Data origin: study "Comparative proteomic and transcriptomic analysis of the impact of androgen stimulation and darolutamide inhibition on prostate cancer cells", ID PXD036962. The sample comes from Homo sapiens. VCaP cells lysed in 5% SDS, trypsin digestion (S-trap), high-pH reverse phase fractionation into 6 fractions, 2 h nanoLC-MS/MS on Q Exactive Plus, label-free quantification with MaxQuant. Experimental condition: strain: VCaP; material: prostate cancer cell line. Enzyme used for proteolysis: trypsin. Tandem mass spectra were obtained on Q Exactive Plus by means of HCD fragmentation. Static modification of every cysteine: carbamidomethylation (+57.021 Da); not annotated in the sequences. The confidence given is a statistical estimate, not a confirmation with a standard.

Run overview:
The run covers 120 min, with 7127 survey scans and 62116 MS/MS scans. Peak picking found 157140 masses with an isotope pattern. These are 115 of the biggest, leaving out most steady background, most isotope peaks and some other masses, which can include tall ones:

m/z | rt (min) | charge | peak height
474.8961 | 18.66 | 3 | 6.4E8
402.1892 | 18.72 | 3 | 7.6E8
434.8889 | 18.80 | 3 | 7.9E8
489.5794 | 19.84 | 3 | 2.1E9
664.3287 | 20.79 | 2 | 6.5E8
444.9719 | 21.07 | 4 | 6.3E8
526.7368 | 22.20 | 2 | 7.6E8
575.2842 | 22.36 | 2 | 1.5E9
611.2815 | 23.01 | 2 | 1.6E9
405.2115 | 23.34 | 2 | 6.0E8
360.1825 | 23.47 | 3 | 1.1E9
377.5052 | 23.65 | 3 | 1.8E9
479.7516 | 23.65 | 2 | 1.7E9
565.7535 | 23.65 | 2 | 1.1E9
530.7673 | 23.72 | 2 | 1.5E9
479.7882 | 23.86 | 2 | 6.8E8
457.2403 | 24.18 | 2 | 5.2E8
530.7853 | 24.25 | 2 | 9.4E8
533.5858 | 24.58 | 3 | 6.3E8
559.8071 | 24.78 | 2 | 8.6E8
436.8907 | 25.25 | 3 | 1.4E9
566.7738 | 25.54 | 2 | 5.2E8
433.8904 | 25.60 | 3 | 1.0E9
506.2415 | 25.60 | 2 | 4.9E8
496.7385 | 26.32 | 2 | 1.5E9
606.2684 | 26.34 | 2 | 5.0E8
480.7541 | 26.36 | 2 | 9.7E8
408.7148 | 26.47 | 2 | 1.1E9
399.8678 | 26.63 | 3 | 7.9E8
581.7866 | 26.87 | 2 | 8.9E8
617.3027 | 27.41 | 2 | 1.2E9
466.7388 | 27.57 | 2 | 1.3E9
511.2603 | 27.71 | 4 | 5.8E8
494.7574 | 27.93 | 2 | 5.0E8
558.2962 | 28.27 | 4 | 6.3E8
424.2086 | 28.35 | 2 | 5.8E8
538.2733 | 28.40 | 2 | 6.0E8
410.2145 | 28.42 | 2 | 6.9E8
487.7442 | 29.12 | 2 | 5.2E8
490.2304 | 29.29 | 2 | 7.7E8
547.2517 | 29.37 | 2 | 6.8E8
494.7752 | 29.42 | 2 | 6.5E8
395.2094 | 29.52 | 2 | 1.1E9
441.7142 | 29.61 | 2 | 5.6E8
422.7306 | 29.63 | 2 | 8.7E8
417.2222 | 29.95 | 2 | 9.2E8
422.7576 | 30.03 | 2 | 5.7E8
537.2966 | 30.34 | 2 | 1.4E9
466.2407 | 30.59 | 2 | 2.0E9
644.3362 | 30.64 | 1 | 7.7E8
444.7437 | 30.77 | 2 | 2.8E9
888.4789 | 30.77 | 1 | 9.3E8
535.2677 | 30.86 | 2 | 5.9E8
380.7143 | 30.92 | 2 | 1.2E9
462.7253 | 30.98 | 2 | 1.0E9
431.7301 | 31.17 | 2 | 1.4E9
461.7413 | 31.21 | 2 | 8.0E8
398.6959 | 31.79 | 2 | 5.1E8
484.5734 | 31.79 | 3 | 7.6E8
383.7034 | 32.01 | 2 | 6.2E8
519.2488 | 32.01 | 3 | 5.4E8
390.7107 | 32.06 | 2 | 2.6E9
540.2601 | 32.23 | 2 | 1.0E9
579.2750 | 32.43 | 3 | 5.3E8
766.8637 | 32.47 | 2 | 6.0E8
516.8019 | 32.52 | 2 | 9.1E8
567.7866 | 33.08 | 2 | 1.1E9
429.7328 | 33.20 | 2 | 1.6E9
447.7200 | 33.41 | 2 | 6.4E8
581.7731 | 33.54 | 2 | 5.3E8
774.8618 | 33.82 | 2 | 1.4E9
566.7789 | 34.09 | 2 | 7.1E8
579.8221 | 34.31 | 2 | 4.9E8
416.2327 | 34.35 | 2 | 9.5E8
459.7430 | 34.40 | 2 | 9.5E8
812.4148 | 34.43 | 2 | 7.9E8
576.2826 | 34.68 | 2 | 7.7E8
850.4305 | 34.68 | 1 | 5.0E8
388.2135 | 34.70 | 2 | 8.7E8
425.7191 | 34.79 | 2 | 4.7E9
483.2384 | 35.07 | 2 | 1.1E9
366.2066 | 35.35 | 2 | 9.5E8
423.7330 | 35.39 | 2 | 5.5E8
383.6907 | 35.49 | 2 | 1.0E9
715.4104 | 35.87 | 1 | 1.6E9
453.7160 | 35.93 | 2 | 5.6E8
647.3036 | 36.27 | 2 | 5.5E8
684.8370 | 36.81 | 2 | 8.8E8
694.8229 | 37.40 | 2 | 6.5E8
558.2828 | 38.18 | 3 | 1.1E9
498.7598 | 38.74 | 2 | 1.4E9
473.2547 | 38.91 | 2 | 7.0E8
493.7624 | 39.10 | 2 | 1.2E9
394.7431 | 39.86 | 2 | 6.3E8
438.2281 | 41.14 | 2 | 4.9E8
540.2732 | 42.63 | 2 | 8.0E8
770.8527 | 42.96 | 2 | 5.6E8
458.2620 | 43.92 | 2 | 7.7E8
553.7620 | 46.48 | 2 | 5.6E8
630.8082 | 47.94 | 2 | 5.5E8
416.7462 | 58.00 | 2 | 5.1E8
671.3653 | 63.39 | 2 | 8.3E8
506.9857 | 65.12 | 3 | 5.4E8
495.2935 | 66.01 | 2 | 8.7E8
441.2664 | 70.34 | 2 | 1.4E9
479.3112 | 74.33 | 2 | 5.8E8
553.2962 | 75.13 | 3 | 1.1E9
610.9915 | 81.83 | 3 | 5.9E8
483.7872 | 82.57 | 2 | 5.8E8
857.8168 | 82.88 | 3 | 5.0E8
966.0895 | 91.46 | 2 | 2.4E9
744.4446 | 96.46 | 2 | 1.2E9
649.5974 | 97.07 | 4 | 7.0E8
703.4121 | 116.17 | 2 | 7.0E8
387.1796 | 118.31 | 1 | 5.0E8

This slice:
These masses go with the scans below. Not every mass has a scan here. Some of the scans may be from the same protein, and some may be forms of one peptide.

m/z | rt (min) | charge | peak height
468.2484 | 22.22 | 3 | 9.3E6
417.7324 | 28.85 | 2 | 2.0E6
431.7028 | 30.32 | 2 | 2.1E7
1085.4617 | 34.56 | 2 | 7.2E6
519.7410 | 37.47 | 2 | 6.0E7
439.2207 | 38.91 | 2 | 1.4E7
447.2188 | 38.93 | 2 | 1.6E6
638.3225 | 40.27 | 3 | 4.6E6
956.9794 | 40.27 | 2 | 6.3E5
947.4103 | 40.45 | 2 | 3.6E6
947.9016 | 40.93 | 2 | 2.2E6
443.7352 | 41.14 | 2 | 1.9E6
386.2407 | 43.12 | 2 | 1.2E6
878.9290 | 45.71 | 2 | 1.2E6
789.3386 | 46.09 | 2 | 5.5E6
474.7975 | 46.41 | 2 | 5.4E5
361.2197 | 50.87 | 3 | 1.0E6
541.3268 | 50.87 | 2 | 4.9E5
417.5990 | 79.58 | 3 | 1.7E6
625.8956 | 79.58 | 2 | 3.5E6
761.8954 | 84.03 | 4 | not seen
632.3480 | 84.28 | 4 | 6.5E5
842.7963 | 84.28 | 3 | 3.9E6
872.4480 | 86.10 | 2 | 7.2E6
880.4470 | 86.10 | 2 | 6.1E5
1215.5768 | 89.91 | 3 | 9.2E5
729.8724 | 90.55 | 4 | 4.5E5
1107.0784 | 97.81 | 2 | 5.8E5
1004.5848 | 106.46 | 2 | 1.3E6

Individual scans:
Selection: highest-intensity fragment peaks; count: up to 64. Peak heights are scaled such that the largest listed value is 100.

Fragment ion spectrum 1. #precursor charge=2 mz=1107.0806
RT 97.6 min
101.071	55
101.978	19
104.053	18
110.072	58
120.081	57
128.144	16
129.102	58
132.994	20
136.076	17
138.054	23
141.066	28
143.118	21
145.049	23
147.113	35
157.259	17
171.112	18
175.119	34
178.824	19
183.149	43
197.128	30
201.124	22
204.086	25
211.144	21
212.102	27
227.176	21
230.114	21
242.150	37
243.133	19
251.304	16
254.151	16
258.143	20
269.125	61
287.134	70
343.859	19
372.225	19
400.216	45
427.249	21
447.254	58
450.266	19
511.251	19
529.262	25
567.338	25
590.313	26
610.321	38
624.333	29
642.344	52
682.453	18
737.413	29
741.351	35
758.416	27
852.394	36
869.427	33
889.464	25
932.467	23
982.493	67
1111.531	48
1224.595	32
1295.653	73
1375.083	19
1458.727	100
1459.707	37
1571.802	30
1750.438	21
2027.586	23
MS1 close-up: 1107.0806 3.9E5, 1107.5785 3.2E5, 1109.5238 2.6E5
Peak annotations:
- 101.071: immonium Q
- 104.053: immonium M
- 129.102: y1-H2O
- 136.076: immonium Y
- 141.066: b2-H2O
- 147.113: y1
- 212.102: internal TQ-H2O
- 227.176: internal LL
- 230.114: internal TQ
- 242.150: internal QL
- 243.133: internal LE
- 258.143: y2-NH3
- 269.125: b3-H2O
- 287.134: b3
- 400.216: b4
- 447.254: y4
- 610.321: y5
- 624.333: b6-H2O
- 642.344: b6
- 737.413: b7-H2O
- 741.351: y6
- 852.394: y7-NH3
- 869.427: y7
- 982.493: y8
- 1111.531: y9
- 1295.653: y11
- 1458.727: y12
- 1571.802: y13
Hits:
1. GTQLLEIYALEIQMYTAQK 0.95

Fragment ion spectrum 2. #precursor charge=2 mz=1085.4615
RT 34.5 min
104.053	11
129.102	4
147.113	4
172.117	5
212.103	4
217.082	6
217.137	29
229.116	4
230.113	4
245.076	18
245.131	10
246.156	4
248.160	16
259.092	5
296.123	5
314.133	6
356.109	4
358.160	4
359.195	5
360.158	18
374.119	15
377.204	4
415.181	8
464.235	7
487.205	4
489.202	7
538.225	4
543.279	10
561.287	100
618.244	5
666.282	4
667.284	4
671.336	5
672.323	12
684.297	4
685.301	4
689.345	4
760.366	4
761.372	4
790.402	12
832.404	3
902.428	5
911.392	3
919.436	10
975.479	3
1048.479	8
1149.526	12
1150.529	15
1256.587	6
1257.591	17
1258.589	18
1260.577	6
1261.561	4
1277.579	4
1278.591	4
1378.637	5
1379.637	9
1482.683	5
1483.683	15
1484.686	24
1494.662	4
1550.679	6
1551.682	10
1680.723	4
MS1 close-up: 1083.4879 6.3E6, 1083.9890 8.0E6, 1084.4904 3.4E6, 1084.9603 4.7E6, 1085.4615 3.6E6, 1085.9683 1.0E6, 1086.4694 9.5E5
Peak annotations: no ion series assigned
Hits: no confident match

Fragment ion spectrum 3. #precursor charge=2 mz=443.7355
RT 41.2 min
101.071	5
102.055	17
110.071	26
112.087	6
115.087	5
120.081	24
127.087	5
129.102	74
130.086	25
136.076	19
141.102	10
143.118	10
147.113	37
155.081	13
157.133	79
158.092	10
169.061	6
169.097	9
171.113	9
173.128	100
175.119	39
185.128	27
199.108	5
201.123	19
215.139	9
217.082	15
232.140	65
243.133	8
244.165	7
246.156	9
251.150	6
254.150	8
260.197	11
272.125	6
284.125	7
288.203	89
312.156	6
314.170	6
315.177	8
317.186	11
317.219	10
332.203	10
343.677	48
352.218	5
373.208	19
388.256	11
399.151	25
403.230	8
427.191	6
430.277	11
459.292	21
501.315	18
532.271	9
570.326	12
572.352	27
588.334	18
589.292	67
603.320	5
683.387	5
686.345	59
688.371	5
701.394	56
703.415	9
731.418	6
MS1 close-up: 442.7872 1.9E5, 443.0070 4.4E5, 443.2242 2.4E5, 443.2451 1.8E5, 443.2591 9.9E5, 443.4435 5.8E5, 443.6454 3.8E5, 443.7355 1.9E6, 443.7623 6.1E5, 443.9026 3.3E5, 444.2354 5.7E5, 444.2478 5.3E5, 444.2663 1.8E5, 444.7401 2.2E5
Peak annotations:
- 102.055: immonium E
- 112.087: immonium R-NH3
- 158.092: y1-NH3
- 173.128: a2
- 175.119: y1
- 201.123: b2
- 284.125: internal PGE
- 288.203: y2
- 343.677: y6(2+)
- 399.151: internal PGED
- 403.230: y3
- 532.271: y4
- 589.292: y5
- 686.345: y6
Hits:
1. SLPGEDLR 0.99

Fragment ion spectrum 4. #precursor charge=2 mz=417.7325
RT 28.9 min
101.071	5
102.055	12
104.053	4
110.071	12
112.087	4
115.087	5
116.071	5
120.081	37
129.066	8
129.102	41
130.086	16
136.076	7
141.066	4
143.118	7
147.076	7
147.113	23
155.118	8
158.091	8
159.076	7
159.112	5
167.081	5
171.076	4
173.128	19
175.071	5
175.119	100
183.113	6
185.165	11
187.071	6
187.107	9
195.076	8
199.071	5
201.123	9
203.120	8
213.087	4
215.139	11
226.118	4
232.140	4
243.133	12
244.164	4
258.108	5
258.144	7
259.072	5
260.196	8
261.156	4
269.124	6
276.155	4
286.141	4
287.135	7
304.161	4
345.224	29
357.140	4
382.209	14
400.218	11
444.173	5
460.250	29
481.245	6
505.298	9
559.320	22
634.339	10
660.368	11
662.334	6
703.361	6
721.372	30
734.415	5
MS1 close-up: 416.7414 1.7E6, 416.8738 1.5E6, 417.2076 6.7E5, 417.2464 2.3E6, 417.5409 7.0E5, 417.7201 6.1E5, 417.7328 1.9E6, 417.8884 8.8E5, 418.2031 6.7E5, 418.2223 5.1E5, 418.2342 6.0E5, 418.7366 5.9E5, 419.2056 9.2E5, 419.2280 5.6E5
Peak annotations:
- 102.055: immonium E
- 129.102: y1-H2O
- 130.086: y1-NH3
- 147.113: y1
- 173.128: a2
- 183.113: b2-H2O
- 201.123: b2
- 260.196: y2
- 505.298: y5
- 634.339: y6
- 703.361: y7-H2O
- 721.372: y7
Hits:
1. LSESSALK 0.95

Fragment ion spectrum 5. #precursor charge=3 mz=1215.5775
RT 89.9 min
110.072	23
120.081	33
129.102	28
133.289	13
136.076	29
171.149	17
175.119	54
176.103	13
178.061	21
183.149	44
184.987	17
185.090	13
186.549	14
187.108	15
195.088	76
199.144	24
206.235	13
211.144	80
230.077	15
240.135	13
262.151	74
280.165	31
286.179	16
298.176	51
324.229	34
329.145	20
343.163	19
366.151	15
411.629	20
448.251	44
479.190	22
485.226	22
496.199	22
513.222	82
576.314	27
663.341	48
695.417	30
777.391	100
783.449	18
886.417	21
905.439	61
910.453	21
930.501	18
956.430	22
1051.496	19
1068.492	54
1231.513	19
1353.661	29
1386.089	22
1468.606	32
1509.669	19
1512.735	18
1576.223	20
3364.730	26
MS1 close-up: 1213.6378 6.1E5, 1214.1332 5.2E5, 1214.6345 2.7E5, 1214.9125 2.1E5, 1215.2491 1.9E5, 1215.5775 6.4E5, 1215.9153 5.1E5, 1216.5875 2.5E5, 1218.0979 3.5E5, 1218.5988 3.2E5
Peak annotations: no ion series assigned
Hits: no confident match

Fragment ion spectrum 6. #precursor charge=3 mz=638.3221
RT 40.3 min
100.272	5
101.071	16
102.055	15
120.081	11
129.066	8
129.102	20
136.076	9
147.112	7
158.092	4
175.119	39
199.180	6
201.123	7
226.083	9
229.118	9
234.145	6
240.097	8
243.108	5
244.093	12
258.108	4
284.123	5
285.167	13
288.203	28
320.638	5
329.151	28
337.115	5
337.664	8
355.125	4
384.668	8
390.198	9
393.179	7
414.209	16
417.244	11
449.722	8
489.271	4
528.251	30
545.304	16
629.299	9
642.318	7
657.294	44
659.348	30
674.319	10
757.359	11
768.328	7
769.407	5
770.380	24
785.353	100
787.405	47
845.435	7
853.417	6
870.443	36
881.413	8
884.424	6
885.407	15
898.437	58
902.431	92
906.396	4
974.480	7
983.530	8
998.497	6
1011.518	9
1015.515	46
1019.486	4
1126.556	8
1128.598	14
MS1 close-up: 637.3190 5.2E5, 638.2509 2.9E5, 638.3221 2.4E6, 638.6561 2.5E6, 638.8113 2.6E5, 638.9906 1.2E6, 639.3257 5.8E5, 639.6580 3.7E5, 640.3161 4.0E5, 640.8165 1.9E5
Peak annotations:
- 101.071: immonium Q
- 102.055: immonium E
- 158.092: y1-NH3
- 175.119: y1
- 201.123: internal LD-CO
- 226.083: internal EN-H2O
- 229.118: internal LD
- 240.097: internal QE-H2O
- 243.108: internal QN
- 244.093: internal EN
- 258.108: internal QE
- 285.167: b2
- 288.203: y2
- 320.638: b5-NH3(2+)
- 329.151: b5(2+)
- 384.668: b6-NH3(2+)
- 393.179: b6(2+)
- 414.209: b3
- 417.244: y3
- 449.722: b7(2+)
- 528.251: b4
- 545.304: y4
- 629.299: a5
- 642.318: y5-NH3
- 657.294: b5
- 659.348: y5
- 757.359: a6
- 768.328: b6-NH3
- 770.380: y6-NH3
- 785.353: b6
- 787.405: y6
- 870.443: a7
- 881.413: b7-NH3
- 884.424: y7-H2O
- 885.407: y7-NH3
- 898.437: b7
- 902.431: y7
- 983.530: a8
- 998.497: y8-NH3
- 1011.518: b8
- 1015.515: y8
- 1126.556: b9
- 1128.598: y9
Hits:
1. RQENEQLLDQNQEIR 0.99

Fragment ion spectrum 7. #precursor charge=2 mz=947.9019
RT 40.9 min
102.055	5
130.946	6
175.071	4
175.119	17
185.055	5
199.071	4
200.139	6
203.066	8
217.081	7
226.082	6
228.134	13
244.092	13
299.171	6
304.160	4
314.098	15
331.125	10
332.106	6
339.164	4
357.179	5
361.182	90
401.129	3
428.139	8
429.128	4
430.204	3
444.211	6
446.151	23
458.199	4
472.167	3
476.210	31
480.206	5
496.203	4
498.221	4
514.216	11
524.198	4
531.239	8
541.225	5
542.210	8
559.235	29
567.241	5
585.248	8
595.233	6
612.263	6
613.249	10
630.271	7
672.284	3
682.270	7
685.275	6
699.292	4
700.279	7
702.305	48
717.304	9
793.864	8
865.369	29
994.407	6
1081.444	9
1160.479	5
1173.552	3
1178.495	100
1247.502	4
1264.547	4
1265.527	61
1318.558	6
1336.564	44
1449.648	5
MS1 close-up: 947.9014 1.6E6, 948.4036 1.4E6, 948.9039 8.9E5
Peak annotations:
- 102.055: immonium E
- 175.071: a2
- 175.119: y1
- 185.055: b2-H2O
- 199.071: internal SE-H2O
- 200.139: internal NL-CO
- 203.066: b2
- 217.081: internal SE
- 226.082: internal EN-H2O
- 228.134: internal NL
- 244.092: internal EN
- 299.171: internal NLA
- 304.160: y2
- 314.098: b3-H2O
- 331.125: internal SEN
- 332.106: b3
- 339.164: internal ENL-H2O
- 357.179: internal ENL
- 361.182: y3
- 428.139: b4-H2O
- 429.128: b4-NH3
- 444.211: internal SENL
- 446.151: b4
- 458.199: y4-H2O
- 476.210: y4
- 531.239: a5
- 541.225: y9(2+)
- 542.210: b5-NH3
- 559.235: b5
- 612.263: b6-H2O
- 613.249: b6-NH3
- 630.271: b6
- 685.275: y6-NH3
- 699.292: b7-H2O
- 700.279: b7-NH3
- 702.305: y6
- 717.304: b7
- 865.369: y7
- 994.407: y8
- 1081.444: y9
- 1160.479: y10-H2O
- 1178.495: y10
- 1265.527: y11
- 1318.558: y12-H2O
- 1336.564: y12
- 1449.648: y13
Hits:
1. DSENLASPSEYPEN(+0.98)GER 0.99

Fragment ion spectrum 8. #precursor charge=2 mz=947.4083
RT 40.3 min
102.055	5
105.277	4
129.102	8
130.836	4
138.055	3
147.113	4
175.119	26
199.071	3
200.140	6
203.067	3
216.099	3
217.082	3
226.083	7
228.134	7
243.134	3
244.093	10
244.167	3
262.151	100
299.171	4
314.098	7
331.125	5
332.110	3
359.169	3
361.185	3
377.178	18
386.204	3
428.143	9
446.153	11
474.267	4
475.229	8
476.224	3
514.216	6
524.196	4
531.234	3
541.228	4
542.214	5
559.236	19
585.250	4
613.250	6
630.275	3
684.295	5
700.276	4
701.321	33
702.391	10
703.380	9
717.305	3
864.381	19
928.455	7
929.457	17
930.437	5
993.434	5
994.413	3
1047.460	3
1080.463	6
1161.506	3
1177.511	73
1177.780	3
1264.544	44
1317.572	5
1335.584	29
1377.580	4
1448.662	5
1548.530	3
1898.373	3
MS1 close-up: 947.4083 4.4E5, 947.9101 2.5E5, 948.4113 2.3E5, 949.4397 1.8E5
Compared with scan 7, the neutral mass is about 0.99 Da lighter. The peaks in common include scan 7's b2, b3, b4, b5, b6, b7, y1 and y3. Shifted by that mass: that scan's y4 to 475.229, y6 to 701.321, y7 to 864.381, y8 to 993.434, y9 to 1080.463.
Peak annotations:
- 102.055: immonium E
- 175.119: y1
- 199.071: internal SE-H2O
- 200.140: internal NL-CO
- 203.067: b2
- 216.099: internal EN-CO
- 217.082: internal SE
- 226.083: internal EN-H2O
- 228.134: internal NL
- 244.093: internal EN
- 299.171: internal NLA
- 314.098: b3-H2O
- 331.125: internal SEN
- 332.110: b3
- 361.185: y3
- 386.204: internal NLAS
- 428.143: b4-H2O
- 446.153: b4
- 475.229: y4
- 541.228: b5-H2O
- 542.214: b5-NH3
- 559.236: b5
- 613.250: b6-NH3
- 630.275: b6
- 684.295: y6-NH3
- 700.276: b7-NH3
- 701.321: y6
- 717.305: b7
- 864.381: y7
- 993.434: y8
- 1080.463: y9
- 1177.511: y10
- 1264.544: y11
- 1317.572: y12-H2O
- 1335.584: y12
- 1448.662: y13
Hits:
1. DSENLASPSEYPENGER 0.99

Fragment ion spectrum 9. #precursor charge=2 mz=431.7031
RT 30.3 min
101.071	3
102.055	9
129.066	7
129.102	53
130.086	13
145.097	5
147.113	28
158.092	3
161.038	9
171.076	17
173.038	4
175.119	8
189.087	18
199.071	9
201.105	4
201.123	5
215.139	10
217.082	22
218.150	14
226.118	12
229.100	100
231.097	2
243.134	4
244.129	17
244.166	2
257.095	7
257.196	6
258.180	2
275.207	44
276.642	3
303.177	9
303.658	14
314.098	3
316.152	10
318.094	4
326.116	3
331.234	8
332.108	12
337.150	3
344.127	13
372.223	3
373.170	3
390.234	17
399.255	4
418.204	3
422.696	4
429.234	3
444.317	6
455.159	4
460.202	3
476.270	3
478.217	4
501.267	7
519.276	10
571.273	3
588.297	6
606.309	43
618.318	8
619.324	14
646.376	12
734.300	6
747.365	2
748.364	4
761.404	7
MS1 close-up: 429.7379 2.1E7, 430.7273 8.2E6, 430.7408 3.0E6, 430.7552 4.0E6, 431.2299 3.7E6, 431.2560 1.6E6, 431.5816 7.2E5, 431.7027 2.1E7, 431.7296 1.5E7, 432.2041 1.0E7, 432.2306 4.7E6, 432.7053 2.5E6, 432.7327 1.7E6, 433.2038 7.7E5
Peak annotations: no ion series assigned
Hits: unassigned

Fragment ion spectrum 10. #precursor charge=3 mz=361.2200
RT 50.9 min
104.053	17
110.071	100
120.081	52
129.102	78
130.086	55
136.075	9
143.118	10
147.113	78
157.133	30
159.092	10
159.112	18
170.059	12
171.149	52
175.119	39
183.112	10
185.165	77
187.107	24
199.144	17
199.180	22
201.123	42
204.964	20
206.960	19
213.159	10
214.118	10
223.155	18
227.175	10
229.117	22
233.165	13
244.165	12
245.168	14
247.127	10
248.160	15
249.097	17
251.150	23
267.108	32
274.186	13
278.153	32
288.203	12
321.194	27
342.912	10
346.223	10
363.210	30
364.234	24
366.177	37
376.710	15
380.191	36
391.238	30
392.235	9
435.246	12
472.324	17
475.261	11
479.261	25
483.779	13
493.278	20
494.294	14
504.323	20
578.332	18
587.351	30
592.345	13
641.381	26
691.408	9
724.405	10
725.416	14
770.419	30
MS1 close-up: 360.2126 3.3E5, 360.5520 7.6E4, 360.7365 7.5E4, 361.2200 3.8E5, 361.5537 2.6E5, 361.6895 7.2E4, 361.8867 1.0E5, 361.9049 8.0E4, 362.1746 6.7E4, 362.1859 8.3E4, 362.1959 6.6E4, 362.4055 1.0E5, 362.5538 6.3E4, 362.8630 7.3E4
Peak annotations:
- 104.053: immonium M
- 110.071: immonium H
- 129.102: y1-H2O
- 130.086: y1-NH3
- 147.113: y1
- 185.165: a2
- 213.159: b2
- 278.153: y2
- 321.194: y5(2+)
- 364.234: internal HII
- 366.177: internal VEH
- 376.710: y6-H2O(2+)
- 380.191: internal EHI
- 391.238: y3
- 435.246: y7(2+)
- 479.261: internal VEHI
- 493.278: internal EHII
- 504.323: y4
- 578.332: b5
- 641.381: y5
- 691.408: b6
- 770.419: y6
Hits:
1. IVVEHIIMK 0.99

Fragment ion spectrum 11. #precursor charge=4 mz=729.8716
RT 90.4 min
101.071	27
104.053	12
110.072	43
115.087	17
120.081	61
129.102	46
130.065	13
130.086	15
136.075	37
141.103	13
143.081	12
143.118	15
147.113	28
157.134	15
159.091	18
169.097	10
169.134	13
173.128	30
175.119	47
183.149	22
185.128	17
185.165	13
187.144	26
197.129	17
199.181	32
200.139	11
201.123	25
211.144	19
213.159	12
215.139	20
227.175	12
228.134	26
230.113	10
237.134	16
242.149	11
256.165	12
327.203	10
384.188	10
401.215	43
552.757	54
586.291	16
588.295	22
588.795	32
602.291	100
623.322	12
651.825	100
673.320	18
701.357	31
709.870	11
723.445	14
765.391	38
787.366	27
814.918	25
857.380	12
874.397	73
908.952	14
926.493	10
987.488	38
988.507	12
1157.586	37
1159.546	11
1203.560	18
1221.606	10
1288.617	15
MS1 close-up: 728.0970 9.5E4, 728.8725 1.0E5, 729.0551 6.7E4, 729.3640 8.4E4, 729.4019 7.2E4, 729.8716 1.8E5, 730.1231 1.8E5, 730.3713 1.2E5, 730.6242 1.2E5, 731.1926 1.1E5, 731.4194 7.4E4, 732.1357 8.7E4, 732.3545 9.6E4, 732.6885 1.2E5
Peak annotations:
- 101.071: immonium Q
- 104.053: immonium M
- 110.072: immonium H
- 173.128: internal LS-CO
- 175.119: y1
- 187.144: internal TL-CO
- 197.129: internal TL-H2O
- 199.181: internal LL-CO
- 200.139: internal VQ-CO
- 201.123: internal LS
- 215.139: internal TL
- 227.175: internal LL
- 228.134: internal VQ
- 237.134: b2
- 256.165: internal GVV
- 327.203: internal VVQ
- 384.188: y3-NH3
- 401.215: y3
- 552.757: b11(2+)
- 586.291: y5
- 602.291: b12(2+)
- 651.825: b13(2+)
- 673.320: y6
- 701.357: b14(2+)
- 765.391: b15(2+)
- 787.366: y7
- 814.918: b16(2+)
- 857.380: y8-NH3
- 874.397: y8
- 908.952: b18(2+)
- 926.493: y18-H2O(2+)
- 987.488: y9
- 1157.586: y11
- 1203.560: b12
- 1288.617: y12
Hits:
1. HVDAHATLSDGVVVQVMGLLSNSGQPER 0.99

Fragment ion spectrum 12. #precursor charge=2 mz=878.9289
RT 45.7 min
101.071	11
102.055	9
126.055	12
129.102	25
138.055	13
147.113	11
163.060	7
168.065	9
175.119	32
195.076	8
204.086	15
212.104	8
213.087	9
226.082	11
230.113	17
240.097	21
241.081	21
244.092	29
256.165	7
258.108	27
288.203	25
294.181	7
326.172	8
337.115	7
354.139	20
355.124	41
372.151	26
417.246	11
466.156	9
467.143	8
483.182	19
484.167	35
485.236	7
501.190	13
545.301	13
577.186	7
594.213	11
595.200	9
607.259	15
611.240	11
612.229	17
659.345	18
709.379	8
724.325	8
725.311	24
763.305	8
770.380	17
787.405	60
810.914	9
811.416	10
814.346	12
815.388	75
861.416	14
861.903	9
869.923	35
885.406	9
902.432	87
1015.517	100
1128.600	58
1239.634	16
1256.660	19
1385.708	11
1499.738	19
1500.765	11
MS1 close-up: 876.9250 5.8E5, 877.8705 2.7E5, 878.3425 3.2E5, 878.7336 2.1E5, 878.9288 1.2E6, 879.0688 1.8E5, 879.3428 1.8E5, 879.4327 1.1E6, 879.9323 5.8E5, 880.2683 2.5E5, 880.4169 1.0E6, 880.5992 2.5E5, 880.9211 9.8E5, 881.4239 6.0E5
Relative to scan 6, the neutral mass is about 156.10 Da lighter. Recurring here: scan 6's y2, y3, y4, y5, y6, y7, y8 and y9. Moved by the same mass: scan 6's b3 to 258.108 (b2 here), b4 to 372.151 (b3 here), b5 to 501.190 (b4 here).
Peak annotations:
- 101.071: a1
- 102.055: immonium E
- 175.119: y1
- 226.082: internal EN-H2O
- 230.113: a2
- 240.097: b2-H2O
- 241.081: b2-NH3
- 244.092: internal EN
- 258.108: b2
- 288.203: y2
- 354.139: b3-H2O
- 355.124: b3-NH3
- 372.151: b3
- 417.246: y3
- 483.182: b4-H2O
- 484.167: b4-NH3
- 485.236: internal NEQL
- 501.190: b4
- 545.301: y4
- 611.240: b5-H2O
- 612.229: b5-NH3
- 659.345: y5
- 724.325: b6-H2O
- 725.311: b6-NH3
- 770.380: y6-NH3
- 787.405: y6
- 869.923: parent-H2O(2+)
- 885.406: y7-NH3
- 902.432: y7
- 1015.517: y8
- 1128.600: y9
- 1239.634: y10-NH3
- 1256.660: y10
- 1385.708: y11
- 1499.738: y12
Hits:
1. QENEQLLDQNQEIR 0.99

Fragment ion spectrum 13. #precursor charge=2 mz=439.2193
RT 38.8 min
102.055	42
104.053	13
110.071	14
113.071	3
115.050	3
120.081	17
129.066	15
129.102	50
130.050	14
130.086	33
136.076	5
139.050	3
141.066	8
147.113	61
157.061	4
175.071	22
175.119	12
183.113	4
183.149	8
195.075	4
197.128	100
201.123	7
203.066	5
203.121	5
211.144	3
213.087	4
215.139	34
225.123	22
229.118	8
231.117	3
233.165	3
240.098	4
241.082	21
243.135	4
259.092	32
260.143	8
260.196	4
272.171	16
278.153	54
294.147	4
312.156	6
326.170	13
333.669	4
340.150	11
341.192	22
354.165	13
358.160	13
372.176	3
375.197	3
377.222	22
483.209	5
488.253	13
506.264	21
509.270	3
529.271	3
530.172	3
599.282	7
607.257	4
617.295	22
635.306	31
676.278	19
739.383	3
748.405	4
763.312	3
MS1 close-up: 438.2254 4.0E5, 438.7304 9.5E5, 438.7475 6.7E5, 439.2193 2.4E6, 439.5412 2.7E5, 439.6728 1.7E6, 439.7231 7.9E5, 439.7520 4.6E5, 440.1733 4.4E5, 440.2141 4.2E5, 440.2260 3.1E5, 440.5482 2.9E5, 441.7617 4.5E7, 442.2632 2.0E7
Peak annotations:
- 102.055: a1
- 104.053: immonium M
- 129.102: y1-H2O
- 130.086: y1-NH3
- 147.113: y1
- 201.123: internal EV-CO
- 203.121: internal VM-CO
- 215.139: a2
- 225.123: b2-H2O
- 229.118: internal EV
- 231.117: internal VM
- 241.082: internal EE-H2O
- 243.135: b2
- 259.092: internal EE
- 260.143: y2-H2O
- 278.153: y2
- 340.150: internal EEV-H2O
- 354.165: b3-H2O
- 358.160: internal EEV
- 372.176: b3
- 377.222: y3
- 483.209: b4-H2O
- 488.253: y4-H2O
- 506.264: y4
- 617.295: y5-H2O
- 635.306: y5
Hits:
1. ELEEVMK 0.99

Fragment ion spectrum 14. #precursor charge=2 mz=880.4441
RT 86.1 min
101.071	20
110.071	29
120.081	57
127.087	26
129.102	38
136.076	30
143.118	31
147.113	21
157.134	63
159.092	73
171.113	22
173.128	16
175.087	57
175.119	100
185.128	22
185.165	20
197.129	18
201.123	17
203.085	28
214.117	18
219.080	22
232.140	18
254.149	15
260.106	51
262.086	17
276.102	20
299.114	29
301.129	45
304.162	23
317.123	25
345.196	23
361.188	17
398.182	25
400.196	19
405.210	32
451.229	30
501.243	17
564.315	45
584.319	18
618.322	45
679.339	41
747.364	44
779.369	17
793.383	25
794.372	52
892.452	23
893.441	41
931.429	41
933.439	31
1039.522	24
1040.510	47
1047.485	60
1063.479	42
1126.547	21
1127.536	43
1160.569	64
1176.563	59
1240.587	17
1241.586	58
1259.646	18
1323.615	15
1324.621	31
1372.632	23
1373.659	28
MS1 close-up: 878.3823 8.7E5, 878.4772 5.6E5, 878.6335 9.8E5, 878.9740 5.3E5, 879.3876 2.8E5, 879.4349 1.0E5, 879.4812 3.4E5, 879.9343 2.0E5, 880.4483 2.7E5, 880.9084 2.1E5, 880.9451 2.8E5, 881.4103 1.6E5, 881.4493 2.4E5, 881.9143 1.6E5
Peak annotations:
- 157.134: a2
- 159.092: immonium W
- 175.119: y1
- 185.128: b2
- 304.162: y2
- 405.210: y3
- 501.243: b4
- 618.322: y5
- 747.364: y6
- 779.369: y12-H2O(2+)
- 933.439: y7
- 1047.485: y8
- 1160.569: y9
- 1259.646: y10
Hits:
1. AIW(+15.99)NVINWENVTER 0.70

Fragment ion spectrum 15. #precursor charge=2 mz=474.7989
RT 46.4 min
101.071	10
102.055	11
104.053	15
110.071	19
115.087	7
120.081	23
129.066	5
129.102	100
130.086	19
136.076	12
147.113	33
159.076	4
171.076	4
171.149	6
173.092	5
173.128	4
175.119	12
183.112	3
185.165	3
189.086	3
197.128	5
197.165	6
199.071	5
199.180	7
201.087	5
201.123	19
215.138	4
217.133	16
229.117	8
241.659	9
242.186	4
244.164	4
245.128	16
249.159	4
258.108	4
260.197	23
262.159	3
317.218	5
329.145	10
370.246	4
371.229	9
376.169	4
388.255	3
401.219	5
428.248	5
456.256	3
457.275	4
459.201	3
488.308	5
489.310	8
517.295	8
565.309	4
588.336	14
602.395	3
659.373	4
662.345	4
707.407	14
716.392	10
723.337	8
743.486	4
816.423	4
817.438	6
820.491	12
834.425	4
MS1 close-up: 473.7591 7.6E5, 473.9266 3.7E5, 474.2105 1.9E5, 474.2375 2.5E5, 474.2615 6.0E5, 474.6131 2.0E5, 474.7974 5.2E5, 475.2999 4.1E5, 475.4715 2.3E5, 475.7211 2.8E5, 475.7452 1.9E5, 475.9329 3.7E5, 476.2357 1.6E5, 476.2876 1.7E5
Peak annotations:
- 129.102: y1-H2O
- 130.086: y1-NH3
- 136.076: immonium Y
- 147.113: y1
- 242.186: b2
- 260.197: y2
- 317.218: y3
- 707.407: y6
- 820.491: y7
Hits:
1. KLYNLGLK 0.99
Probable second peptide in the scan: VKPFMTGAAEQIK (3+, m/z 473.93): y3 388.255, y4 517.295, y5 588.336, y6 659.373, y7 716.392, y8 817.438

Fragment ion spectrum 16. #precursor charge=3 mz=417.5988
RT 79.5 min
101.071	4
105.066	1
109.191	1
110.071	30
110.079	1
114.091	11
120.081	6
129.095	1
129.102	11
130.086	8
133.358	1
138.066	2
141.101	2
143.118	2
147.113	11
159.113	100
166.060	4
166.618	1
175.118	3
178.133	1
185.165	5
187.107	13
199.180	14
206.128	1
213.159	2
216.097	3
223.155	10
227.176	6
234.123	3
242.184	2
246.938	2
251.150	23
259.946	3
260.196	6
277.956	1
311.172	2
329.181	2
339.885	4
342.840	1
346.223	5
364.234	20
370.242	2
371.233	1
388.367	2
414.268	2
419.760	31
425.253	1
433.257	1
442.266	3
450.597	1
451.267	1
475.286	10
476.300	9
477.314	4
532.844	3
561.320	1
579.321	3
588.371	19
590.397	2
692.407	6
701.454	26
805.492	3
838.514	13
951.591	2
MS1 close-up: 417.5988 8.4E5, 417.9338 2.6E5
Peak annotations:
- 101.071: immonium Q
- 110.071: immonium H
- 129.102: y1-H2O
- 130.086: y1-NH3
- 147.113: y1
- 159.113: a2
- 185.165: internal VI-CO
- 187.107: b2
- 199.180: internal IL-CO
- 213.159: internal VI
- 216.097: internal SQ
- 223.155: internal LH-CO
- 227.176: internal IL
- 242.184: y2-H2O
- 251.150: internal LH
- 260.196: y2
- 311.172: internal LSQ-H2O
- 329.181: internal LSQ
- 364.234: internal ILH
- 370.242: y3-H2O
- 419.760: y7(2+)
- 442.266: internal LLSQ
- 451.267: internal HLLS
- 475.286: y4
- 476.300: y8(2+)
- 477.314: internal ILHL
- 532.844: y9(2+)
- 588.371: y5
- 701.454: y6
- 838.514: y7
- 951.591: y8
Hits:
1. SVILHLLSQLK 0.99

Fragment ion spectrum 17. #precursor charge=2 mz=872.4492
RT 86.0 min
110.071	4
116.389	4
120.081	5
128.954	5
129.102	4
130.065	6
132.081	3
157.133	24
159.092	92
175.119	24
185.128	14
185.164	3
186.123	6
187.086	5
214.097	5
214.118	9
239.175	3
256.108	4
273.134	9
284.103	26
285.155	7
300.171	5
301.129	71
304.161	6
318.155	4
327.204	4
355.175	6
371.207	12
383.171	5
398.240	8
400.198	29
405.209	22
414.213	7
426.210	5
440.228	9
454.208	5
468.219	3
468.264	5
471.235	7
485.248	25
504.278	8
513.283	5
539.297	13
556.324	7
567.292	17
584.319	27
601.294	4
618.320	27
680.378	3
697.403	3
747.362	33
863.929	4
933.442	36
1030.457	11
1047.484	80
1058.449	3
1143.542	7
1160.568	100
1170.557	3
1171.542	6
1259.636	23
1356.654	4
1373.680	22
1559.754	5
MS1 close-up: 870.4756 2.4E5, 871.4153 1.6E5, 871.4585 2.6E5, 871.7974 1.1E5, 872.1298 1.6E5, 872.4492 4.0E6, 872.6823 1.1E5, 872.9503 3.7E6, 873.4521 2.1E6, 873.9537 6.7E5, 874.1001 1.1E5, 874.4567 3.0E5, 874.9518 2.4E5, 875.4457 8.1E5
Peak annotations:
- 157.133: a2
- 159.092: immonium W
- 175.119: y1
- 185.128: b2
- 186.123: internal NV-CO
- 214.118: internal NV
- 273.134: internal WN-CO
- 300.171: internal IW
- 301.129: internal WN
- 304.161: y2
- 327.204: internal NVI
- 371.207: b3
- 400.198: internal WNV
- 405.209: y3
- 414.213: internal IWN
- 468.219: b4-NH3
- 485.248: b4
- 504.278: y4
- 513.283: internal IWNV
- 556.324: a5
- 567.292: b5-NH3
- 584.319: b5
- 601.294: y5-NH3
- 618.320: y5
- 680.378: b6-NH3
- 697.403: b6
- 747.362: y6
- 863.929: parent-NH3(2+)
- 933.442: y7
- 1030.457: y8-NH3
- 1047.484: y8
- 1143.542: y9-NH3
- 1160.568: y9
- 1259.636: y10
- 1356.654: y11-NH3
- 1373.680: y11
- 1559.754: y12
Hits:
1. AIWNVINWENVTER 0.99

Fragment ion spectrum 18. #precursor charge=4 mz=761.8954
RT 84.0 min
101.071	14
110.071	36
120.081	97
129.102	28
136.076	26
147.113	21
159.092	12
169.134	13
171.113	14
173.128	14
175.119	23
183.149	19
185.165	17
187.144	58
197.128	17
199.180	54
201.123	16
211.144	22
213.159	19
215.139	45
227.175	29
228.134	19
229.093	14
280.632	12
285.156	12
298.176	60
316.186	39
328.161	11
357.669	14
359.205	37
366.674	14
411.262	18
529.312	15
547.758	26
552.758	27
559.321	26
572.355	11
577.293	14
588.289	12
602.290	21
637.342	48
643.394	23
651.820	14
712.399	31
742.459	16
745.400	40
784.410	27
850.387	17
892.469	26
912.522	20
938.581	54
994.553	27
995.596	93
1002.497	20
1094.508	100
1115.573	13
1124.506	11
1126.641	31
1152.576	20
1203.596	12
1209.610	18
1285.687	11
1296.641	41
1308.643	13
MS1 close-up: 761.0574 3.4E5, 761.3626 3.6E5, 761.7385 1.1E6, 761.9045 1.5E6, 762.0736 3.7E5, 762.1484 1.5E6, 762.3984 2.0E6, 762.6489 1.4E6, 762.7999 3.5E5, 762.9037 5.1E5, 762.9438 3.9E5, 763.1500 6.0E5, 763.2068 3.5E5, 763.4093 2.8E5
Relative to scan 11, this peptide measures about 128.10 Da heavier. The peaks in common include that scan's b11(2+), b12(2+) and b13(2+). Shifted by that mass: scan 11's y3 to 529.312 (y4 here), y8 to 1002.497 (y9 here), y9 to 1115.573 (y10 here), y11 to 1285.687 (y12 here).
Peak annotations:
- 101.071: immonium Q
- 110.071: immonium H
- 129.102: y1-H2O
- 147.113: y1
- 280.632: b5(2+)
- 357.669: b7-H2O(2+)
- 366.674: b7(2+)
- 529.312: y4
- 552.758: b11(2+)
- 602.290: b12(2+)
- 651.820: b13(2+)
- 1002.497: y9
- 1115.573: y10
- 1285.687: y12
Hits:
1. HVDAHATLSDGVVVQVMGLLSNSGQPERK 0.90

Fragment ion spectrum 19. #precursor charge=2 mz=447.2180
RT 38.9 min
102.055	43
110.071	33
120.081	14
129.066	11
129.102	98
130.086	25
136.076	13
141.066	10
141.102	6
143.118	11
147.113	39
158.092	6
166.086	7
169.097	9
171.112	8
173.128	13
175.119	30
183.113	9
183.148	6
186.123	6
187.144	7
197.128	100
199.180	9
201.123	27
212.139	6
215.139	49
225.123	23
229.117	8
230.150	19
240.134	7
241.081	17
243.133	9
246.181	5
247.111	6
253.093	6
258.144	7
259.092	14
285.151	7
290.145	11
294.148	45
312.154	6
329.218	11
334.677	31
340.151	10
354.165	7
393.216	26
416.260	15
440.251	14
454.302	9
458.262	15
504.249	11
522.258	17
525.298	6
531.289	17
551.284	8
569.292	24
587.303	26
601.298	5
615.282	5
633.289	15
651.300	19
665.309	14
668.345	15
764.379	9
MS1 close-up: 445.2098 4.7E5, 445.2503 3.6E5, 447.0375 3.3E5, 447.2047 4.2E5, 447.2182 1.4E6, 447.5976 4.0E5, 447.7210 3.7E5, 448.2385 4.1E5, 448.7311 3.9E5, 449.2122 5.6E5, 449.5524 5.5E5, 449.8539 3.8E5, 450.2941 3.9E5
Compared with scan 13, the neutral mass is about 16.00 Da heavier. Shared peaks include that scan's b2 and y1. Moved by the same mass: that scan's y2 to 294.148, y3 to 393.216, y4 to 522.258, y5 to 651.300.
Peak annotations:
- 102.055: a1
- 129.102: y1-H2O
- 130.086: y1-NH3
- 147.113: y1
- 215.139: a2
- 225.123: b2-H2O
- 230.150: y2-CH4SO
- 243.133: b2
- 294.148: y2
- 329.218: y3-CH4SO
- 354.165: b3-H2O
- 393.216: y3
- 458.262: y4-CH4SO
- 504.249: y4-H2O
- 522.258: y4
- 587.303: y5-CH4SO
- 633.289: y5-H2O
- 651.300: y5
- 764.379: y6
Hits:
1. ELEEVM(+15.99)K 0.99

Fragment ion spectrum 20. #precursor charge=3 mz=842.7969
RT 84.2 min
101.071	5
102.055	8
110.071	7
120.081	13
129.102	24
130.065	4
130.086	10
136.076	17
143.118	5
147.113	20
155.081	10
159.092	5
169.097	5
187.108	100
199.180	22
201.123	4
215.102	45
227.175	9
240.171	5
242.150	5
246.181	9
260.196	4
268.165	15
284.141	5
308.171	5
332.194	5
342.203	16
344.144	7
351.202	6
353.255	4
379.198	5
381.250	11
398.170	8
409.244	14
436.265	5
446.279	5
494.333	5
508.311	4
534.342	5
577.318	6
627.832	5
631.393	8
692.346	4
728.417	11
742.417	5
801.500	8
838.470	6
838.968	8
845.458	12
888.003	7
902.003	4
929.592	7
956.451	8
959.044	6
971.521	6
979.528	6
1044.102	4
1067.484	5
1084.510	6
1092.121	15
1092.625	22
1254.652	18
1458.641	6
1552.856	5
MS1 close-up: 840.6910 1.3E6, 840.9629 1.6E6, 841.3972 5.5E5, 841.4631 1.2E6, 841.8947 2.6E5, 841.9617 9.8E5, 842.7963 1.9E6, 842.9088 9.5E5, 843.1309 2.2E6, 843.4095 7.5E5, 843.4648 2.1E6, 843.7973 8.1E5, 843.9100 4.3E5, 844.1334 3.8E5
Peak annotations:
- 101.071: immonium Q
- 102.055: immonium E
- 110.071: immonium H
- 129.102: y1-H2O
- 130.086: y1-NH3
- 136.076: immonium Y
- 147.113: y1
- 155.081: internal PG
- 159.092: immonium W
- 187.108: a2
- 199.180: internal IL-CO
- 215.102: b2
- 227.175: internal IL
- 246.181: y2
- 268.165: internal PGI
- 284.141: internal PW
- 308.171: internal LHG
- 344.144: b3
- 381.250: internal PGIL
- 409.244: y3
- 436.265: internal HGLK
- 494.333: internal PGILL
- 508.311: y4
- 627.832: y10(2+)
- 631.393: internal PGILLH
- 728.417: y19(3+)
- 742.417: y6
- 845.458: y14(2+)
- 902.003: y15(2+)
- 971.521: y8
- 1092.121: y19(2+)
- 1092.625: y19(2+) 13C
- 1254.652: y10
- 1552.856: y13
Hits:
1. DVEPGILLHGLKPWTQYAVYVK 0.99

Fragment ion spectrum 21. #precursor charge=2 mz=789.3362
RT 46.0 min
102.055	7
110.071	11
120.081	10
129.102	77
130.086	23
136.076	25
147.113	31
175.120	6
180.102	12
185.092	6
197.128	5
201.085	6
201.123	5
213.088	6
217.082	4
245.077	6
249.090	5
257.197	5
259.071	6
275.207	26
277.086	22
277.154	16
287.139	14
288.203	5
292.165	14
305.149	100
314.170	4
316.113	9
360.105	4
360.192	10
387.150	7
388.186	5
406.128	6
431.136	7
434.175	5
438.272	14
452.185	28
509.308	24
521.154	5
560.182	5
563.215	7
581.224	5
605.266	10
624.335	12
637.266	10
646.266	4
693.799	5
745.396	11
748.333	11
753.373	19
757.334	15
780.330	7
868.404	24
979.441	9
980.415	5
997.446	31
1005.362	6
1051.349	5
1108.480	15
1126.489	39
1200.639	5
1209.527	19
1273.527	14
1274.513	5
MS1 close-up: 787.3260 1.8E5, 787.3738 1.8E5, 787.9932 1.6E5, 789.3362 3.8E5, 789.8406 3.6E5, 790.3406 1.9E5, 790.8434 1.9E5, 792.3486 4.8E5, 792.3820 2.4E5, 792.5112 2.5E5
Peak annotations:
- 102.055: immonium E
- 129.102: y1-H2O
- 130.086: y1-NH3
- 136.076: immonium Y
- 147.113: y1
- 217.082: internal ED-CO
- 245.077: internal ED
- 249.090: internal M(+15.99)E-CO
- 257.197: y2-H2O
- 275.207: y2
- 277.086: internal M(+15.99)E
- 277.154: a2
- 287.139: b2-H2O
- 292.165: internal YK
- 305.149: b2
- 316.113: internal EDA
- 360.105: internal DED
- 388.186: b3-CH4SO
- 406.128: internal M(+15.99)EE
- 434.175: b3-H2O
- 438.272: y3
- 452.185: b3
- 509.308: y4
- 521.154: internal M(+15.99)EED
- 563.215: b4-H2O
- 581.224: b4
- 605.266: y10-CH4SO(2+)
- 624.335: y5
- 637.266: y10(2+)
- 753.373: y6
- 757.334: parent-CH4SO(2+)
- 780.330: parent-H2O(2+)
- 868.404: y7
- 979.441: y8-H2O
- 980.415: y8-NH3
- 997.446: y8
- 1005.362: b8-CH4SO
- 1051.349: b8-H2O
- 1108.480: y9-H2O
- 1126.489: y9
- 1209.527: y10-CH4SO
- 1273.527: y10
Hits:
1. (+27.99)-YLM(+15.99)EEDEDAYKK 0.85

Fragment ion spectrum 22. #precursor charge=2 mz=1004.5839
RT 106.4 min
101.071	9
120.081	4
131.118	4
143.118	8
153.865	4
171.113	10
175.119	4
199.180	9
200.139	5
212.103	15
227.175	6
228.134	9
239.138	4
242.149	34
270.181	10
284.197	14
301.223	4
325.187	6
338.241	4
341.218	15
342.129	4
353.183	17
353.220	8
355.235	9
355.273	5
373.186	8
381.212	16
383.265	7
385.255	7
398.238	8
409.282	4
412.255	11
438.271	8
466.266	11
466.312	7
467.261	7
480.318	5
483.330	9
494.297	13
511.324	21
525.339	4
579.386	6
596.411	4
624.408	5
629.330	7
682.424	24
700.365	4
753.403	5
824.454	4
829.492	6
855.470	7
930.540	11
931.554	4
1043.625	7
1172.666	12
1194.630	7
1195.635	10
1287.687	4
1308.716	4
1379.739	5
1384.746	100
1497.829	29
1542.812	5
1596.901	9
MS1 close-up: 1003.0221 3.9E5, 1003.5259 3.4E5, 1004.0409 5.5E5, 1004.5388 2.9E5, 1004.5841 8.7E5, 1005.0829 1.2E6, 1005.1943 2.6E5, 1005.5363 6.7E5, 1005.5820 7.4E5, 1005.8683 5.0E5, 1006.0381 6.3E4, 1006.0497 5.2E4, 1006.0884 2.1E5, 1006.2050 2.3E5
Peak annotations:
- 101.071: immonium Q
- 120.081: immonium F
- 143.118: a2
- 171.113: b2
- 175.119: y1
- 199.180: internal IL-CO
- 200.139: internal QV-CO
- 227.175: internal IL
- 228.134: internal QV
- 242.149: internal LQ
- 284.197: b3
- 341.218: internal LQV
- 342.129: internal PDE
- 355.235: internal ILQ
- 385.255: y3
- 412.255: b4
- 438.271: internal QVLP
- 483.330: a5
- 494.297: b5-NH3
- 511.324: b5
- 596.411: a6
- 624.408: b6
- 682.424: y6
- 829.492: y7
- 930.540: y8
- 1043.625: y9
- 1172.666: y10
- 1287.687: y11
- 1308.716: b12-H2O
- 1384.746: y12
- 1497.829: y13
- 1596.901: y14
Hits:
1. GILQVLPDEITFPLSPLR 0.99

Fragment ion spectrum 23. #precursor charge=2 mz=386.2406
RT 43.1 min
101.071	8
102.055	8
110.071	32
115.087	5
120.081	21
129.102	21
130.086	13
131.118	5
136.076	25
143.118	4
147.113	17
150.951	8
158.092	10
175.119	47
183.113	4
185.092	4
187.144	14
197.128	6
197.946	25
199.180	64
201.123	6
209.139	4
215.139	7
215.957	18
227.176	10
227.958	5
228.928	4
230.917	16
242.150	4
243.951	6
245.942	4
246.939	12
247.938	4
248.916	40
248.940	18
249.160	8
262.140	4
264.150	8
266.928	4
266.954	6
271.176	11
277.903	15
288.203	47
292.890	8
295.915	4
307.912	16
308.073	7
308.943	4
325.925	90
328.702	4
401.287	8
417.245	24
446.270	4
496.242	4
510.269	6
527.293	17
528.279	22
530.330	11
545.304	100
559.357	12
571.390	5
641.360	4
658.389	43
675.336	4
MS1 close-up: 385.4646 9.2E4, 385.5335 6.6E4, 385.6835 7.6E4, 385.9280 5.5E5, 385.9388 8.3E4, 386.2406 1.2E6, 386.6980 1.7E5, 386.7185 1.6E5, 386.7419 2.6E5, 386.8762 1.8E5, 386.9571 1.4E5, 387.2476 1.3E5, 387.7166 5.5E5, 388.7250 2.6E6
Peak annotations:
- 158.092: y1-NH3
- 175.119: y1
- 199.180: a2
- 227.176: b2
- 264.150: y5-H2O(2+)
- 271.176: y2-NH3
- 288.203: y2
- 527.293: y5-H2O
- 528.279: y5-NH3
- 545.304: y5
- 641.360: y6-NH3
- 658.389: y6
Hits:
1. IIDAALR 0.50
2. LGAELIR 0.05
More than one sequence is compatible with the scan.

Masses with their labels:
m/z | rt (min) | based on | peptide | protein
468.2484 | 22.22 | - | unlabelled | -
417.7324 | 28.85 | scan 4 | LSESSALK | WRNIP1
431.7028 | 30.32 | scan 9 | unlabelled | -
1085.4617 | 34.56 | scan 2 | unlabelled | -
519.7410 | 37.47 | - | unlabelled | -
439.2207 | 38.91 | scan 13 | ELEEVMK | SREK1 (or a close relative)
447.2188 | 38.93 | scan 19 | ELEEVM(+15.99)K | SREK1 (or a close relative)
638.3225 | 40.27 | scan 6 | RQENEQLLDQNQEIR | KRTCAP3 (or a close relative)
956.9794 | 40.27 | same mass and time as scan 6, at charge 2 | RQENEQLLDQNQEIR | KRTCAP3 (or a close relative)
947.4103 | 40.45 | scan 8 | DSENLASPSEYPENGER | NUP98
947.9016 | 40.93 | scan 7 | DSENLASPSEYPEN(+0.98)GER | NUP98
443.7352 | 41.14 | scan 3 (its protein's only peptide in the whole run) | SLPGEDLR | PEX10 (rests on one peptide)
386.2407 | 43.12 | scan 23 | IIDAALR (only a guess) | -
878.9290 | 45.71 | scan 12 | QENEQLLDQNQEIR | KRTCAP3 (or a close relative)
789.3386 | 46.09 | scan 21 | (+27.99)-YLM(+15.99)EEDEDAYKK | RPL5
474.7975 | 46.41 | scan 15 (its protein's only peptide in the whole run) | KLYNLGLK | TGS1 (rests on one peptide)
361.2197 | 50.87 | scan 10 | IVVEHIIMK | TMEM33
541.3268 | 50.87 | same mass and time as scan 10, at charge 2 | IVVEHIIMK | TMEM33
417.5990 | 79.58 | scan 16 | SVILHLLSQLK | OSBPL11
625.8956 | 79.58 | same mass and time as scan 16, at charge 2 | SVILHLLSQLK | OSBPL11
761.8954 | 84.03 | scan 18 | HVDAHATLSDGVVVQVMGLLSNSGQPERK | G3BP2
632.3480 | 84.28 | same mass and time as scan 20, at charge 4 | DVEPGILLHGLKPWTQYAVYVK | IGF1R
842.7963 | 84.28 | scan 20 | DVEPGILLHGLKPWTQYAVYVK | IGF1R
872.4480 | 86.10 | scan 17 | AIWNVINWENVTER | SOD2
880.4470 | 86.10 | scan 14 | AIW(+15.99)NVINWENVTER (uncertain) | SOD2, if the peptide is right
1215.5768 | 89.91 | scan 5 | unlabelled | -
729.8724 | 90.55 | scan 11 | HVDAHATLSDGVVVQVMGLLSNSGQPER | G3BP2
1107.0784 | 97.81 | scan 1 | GTQLLEIYALEIQMYTAQK | COPS2
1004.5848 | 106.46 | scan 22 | GILQVLPDEITFPLSPLR | SYTL2

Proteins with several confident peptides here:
- Scans 6 and 12: 2 peptides of Keratinocyte-associated protein 3 (KRTCAP3, Q53RY4). These scans cover residues 219-233 of its 240 residues.
- Scans 11 and 18: 2 peptides of Ras GTPase-activating protein-binding protein 2 (G3BP2, Q9UN86). These scans cover residues 79-107 of its 482 residues.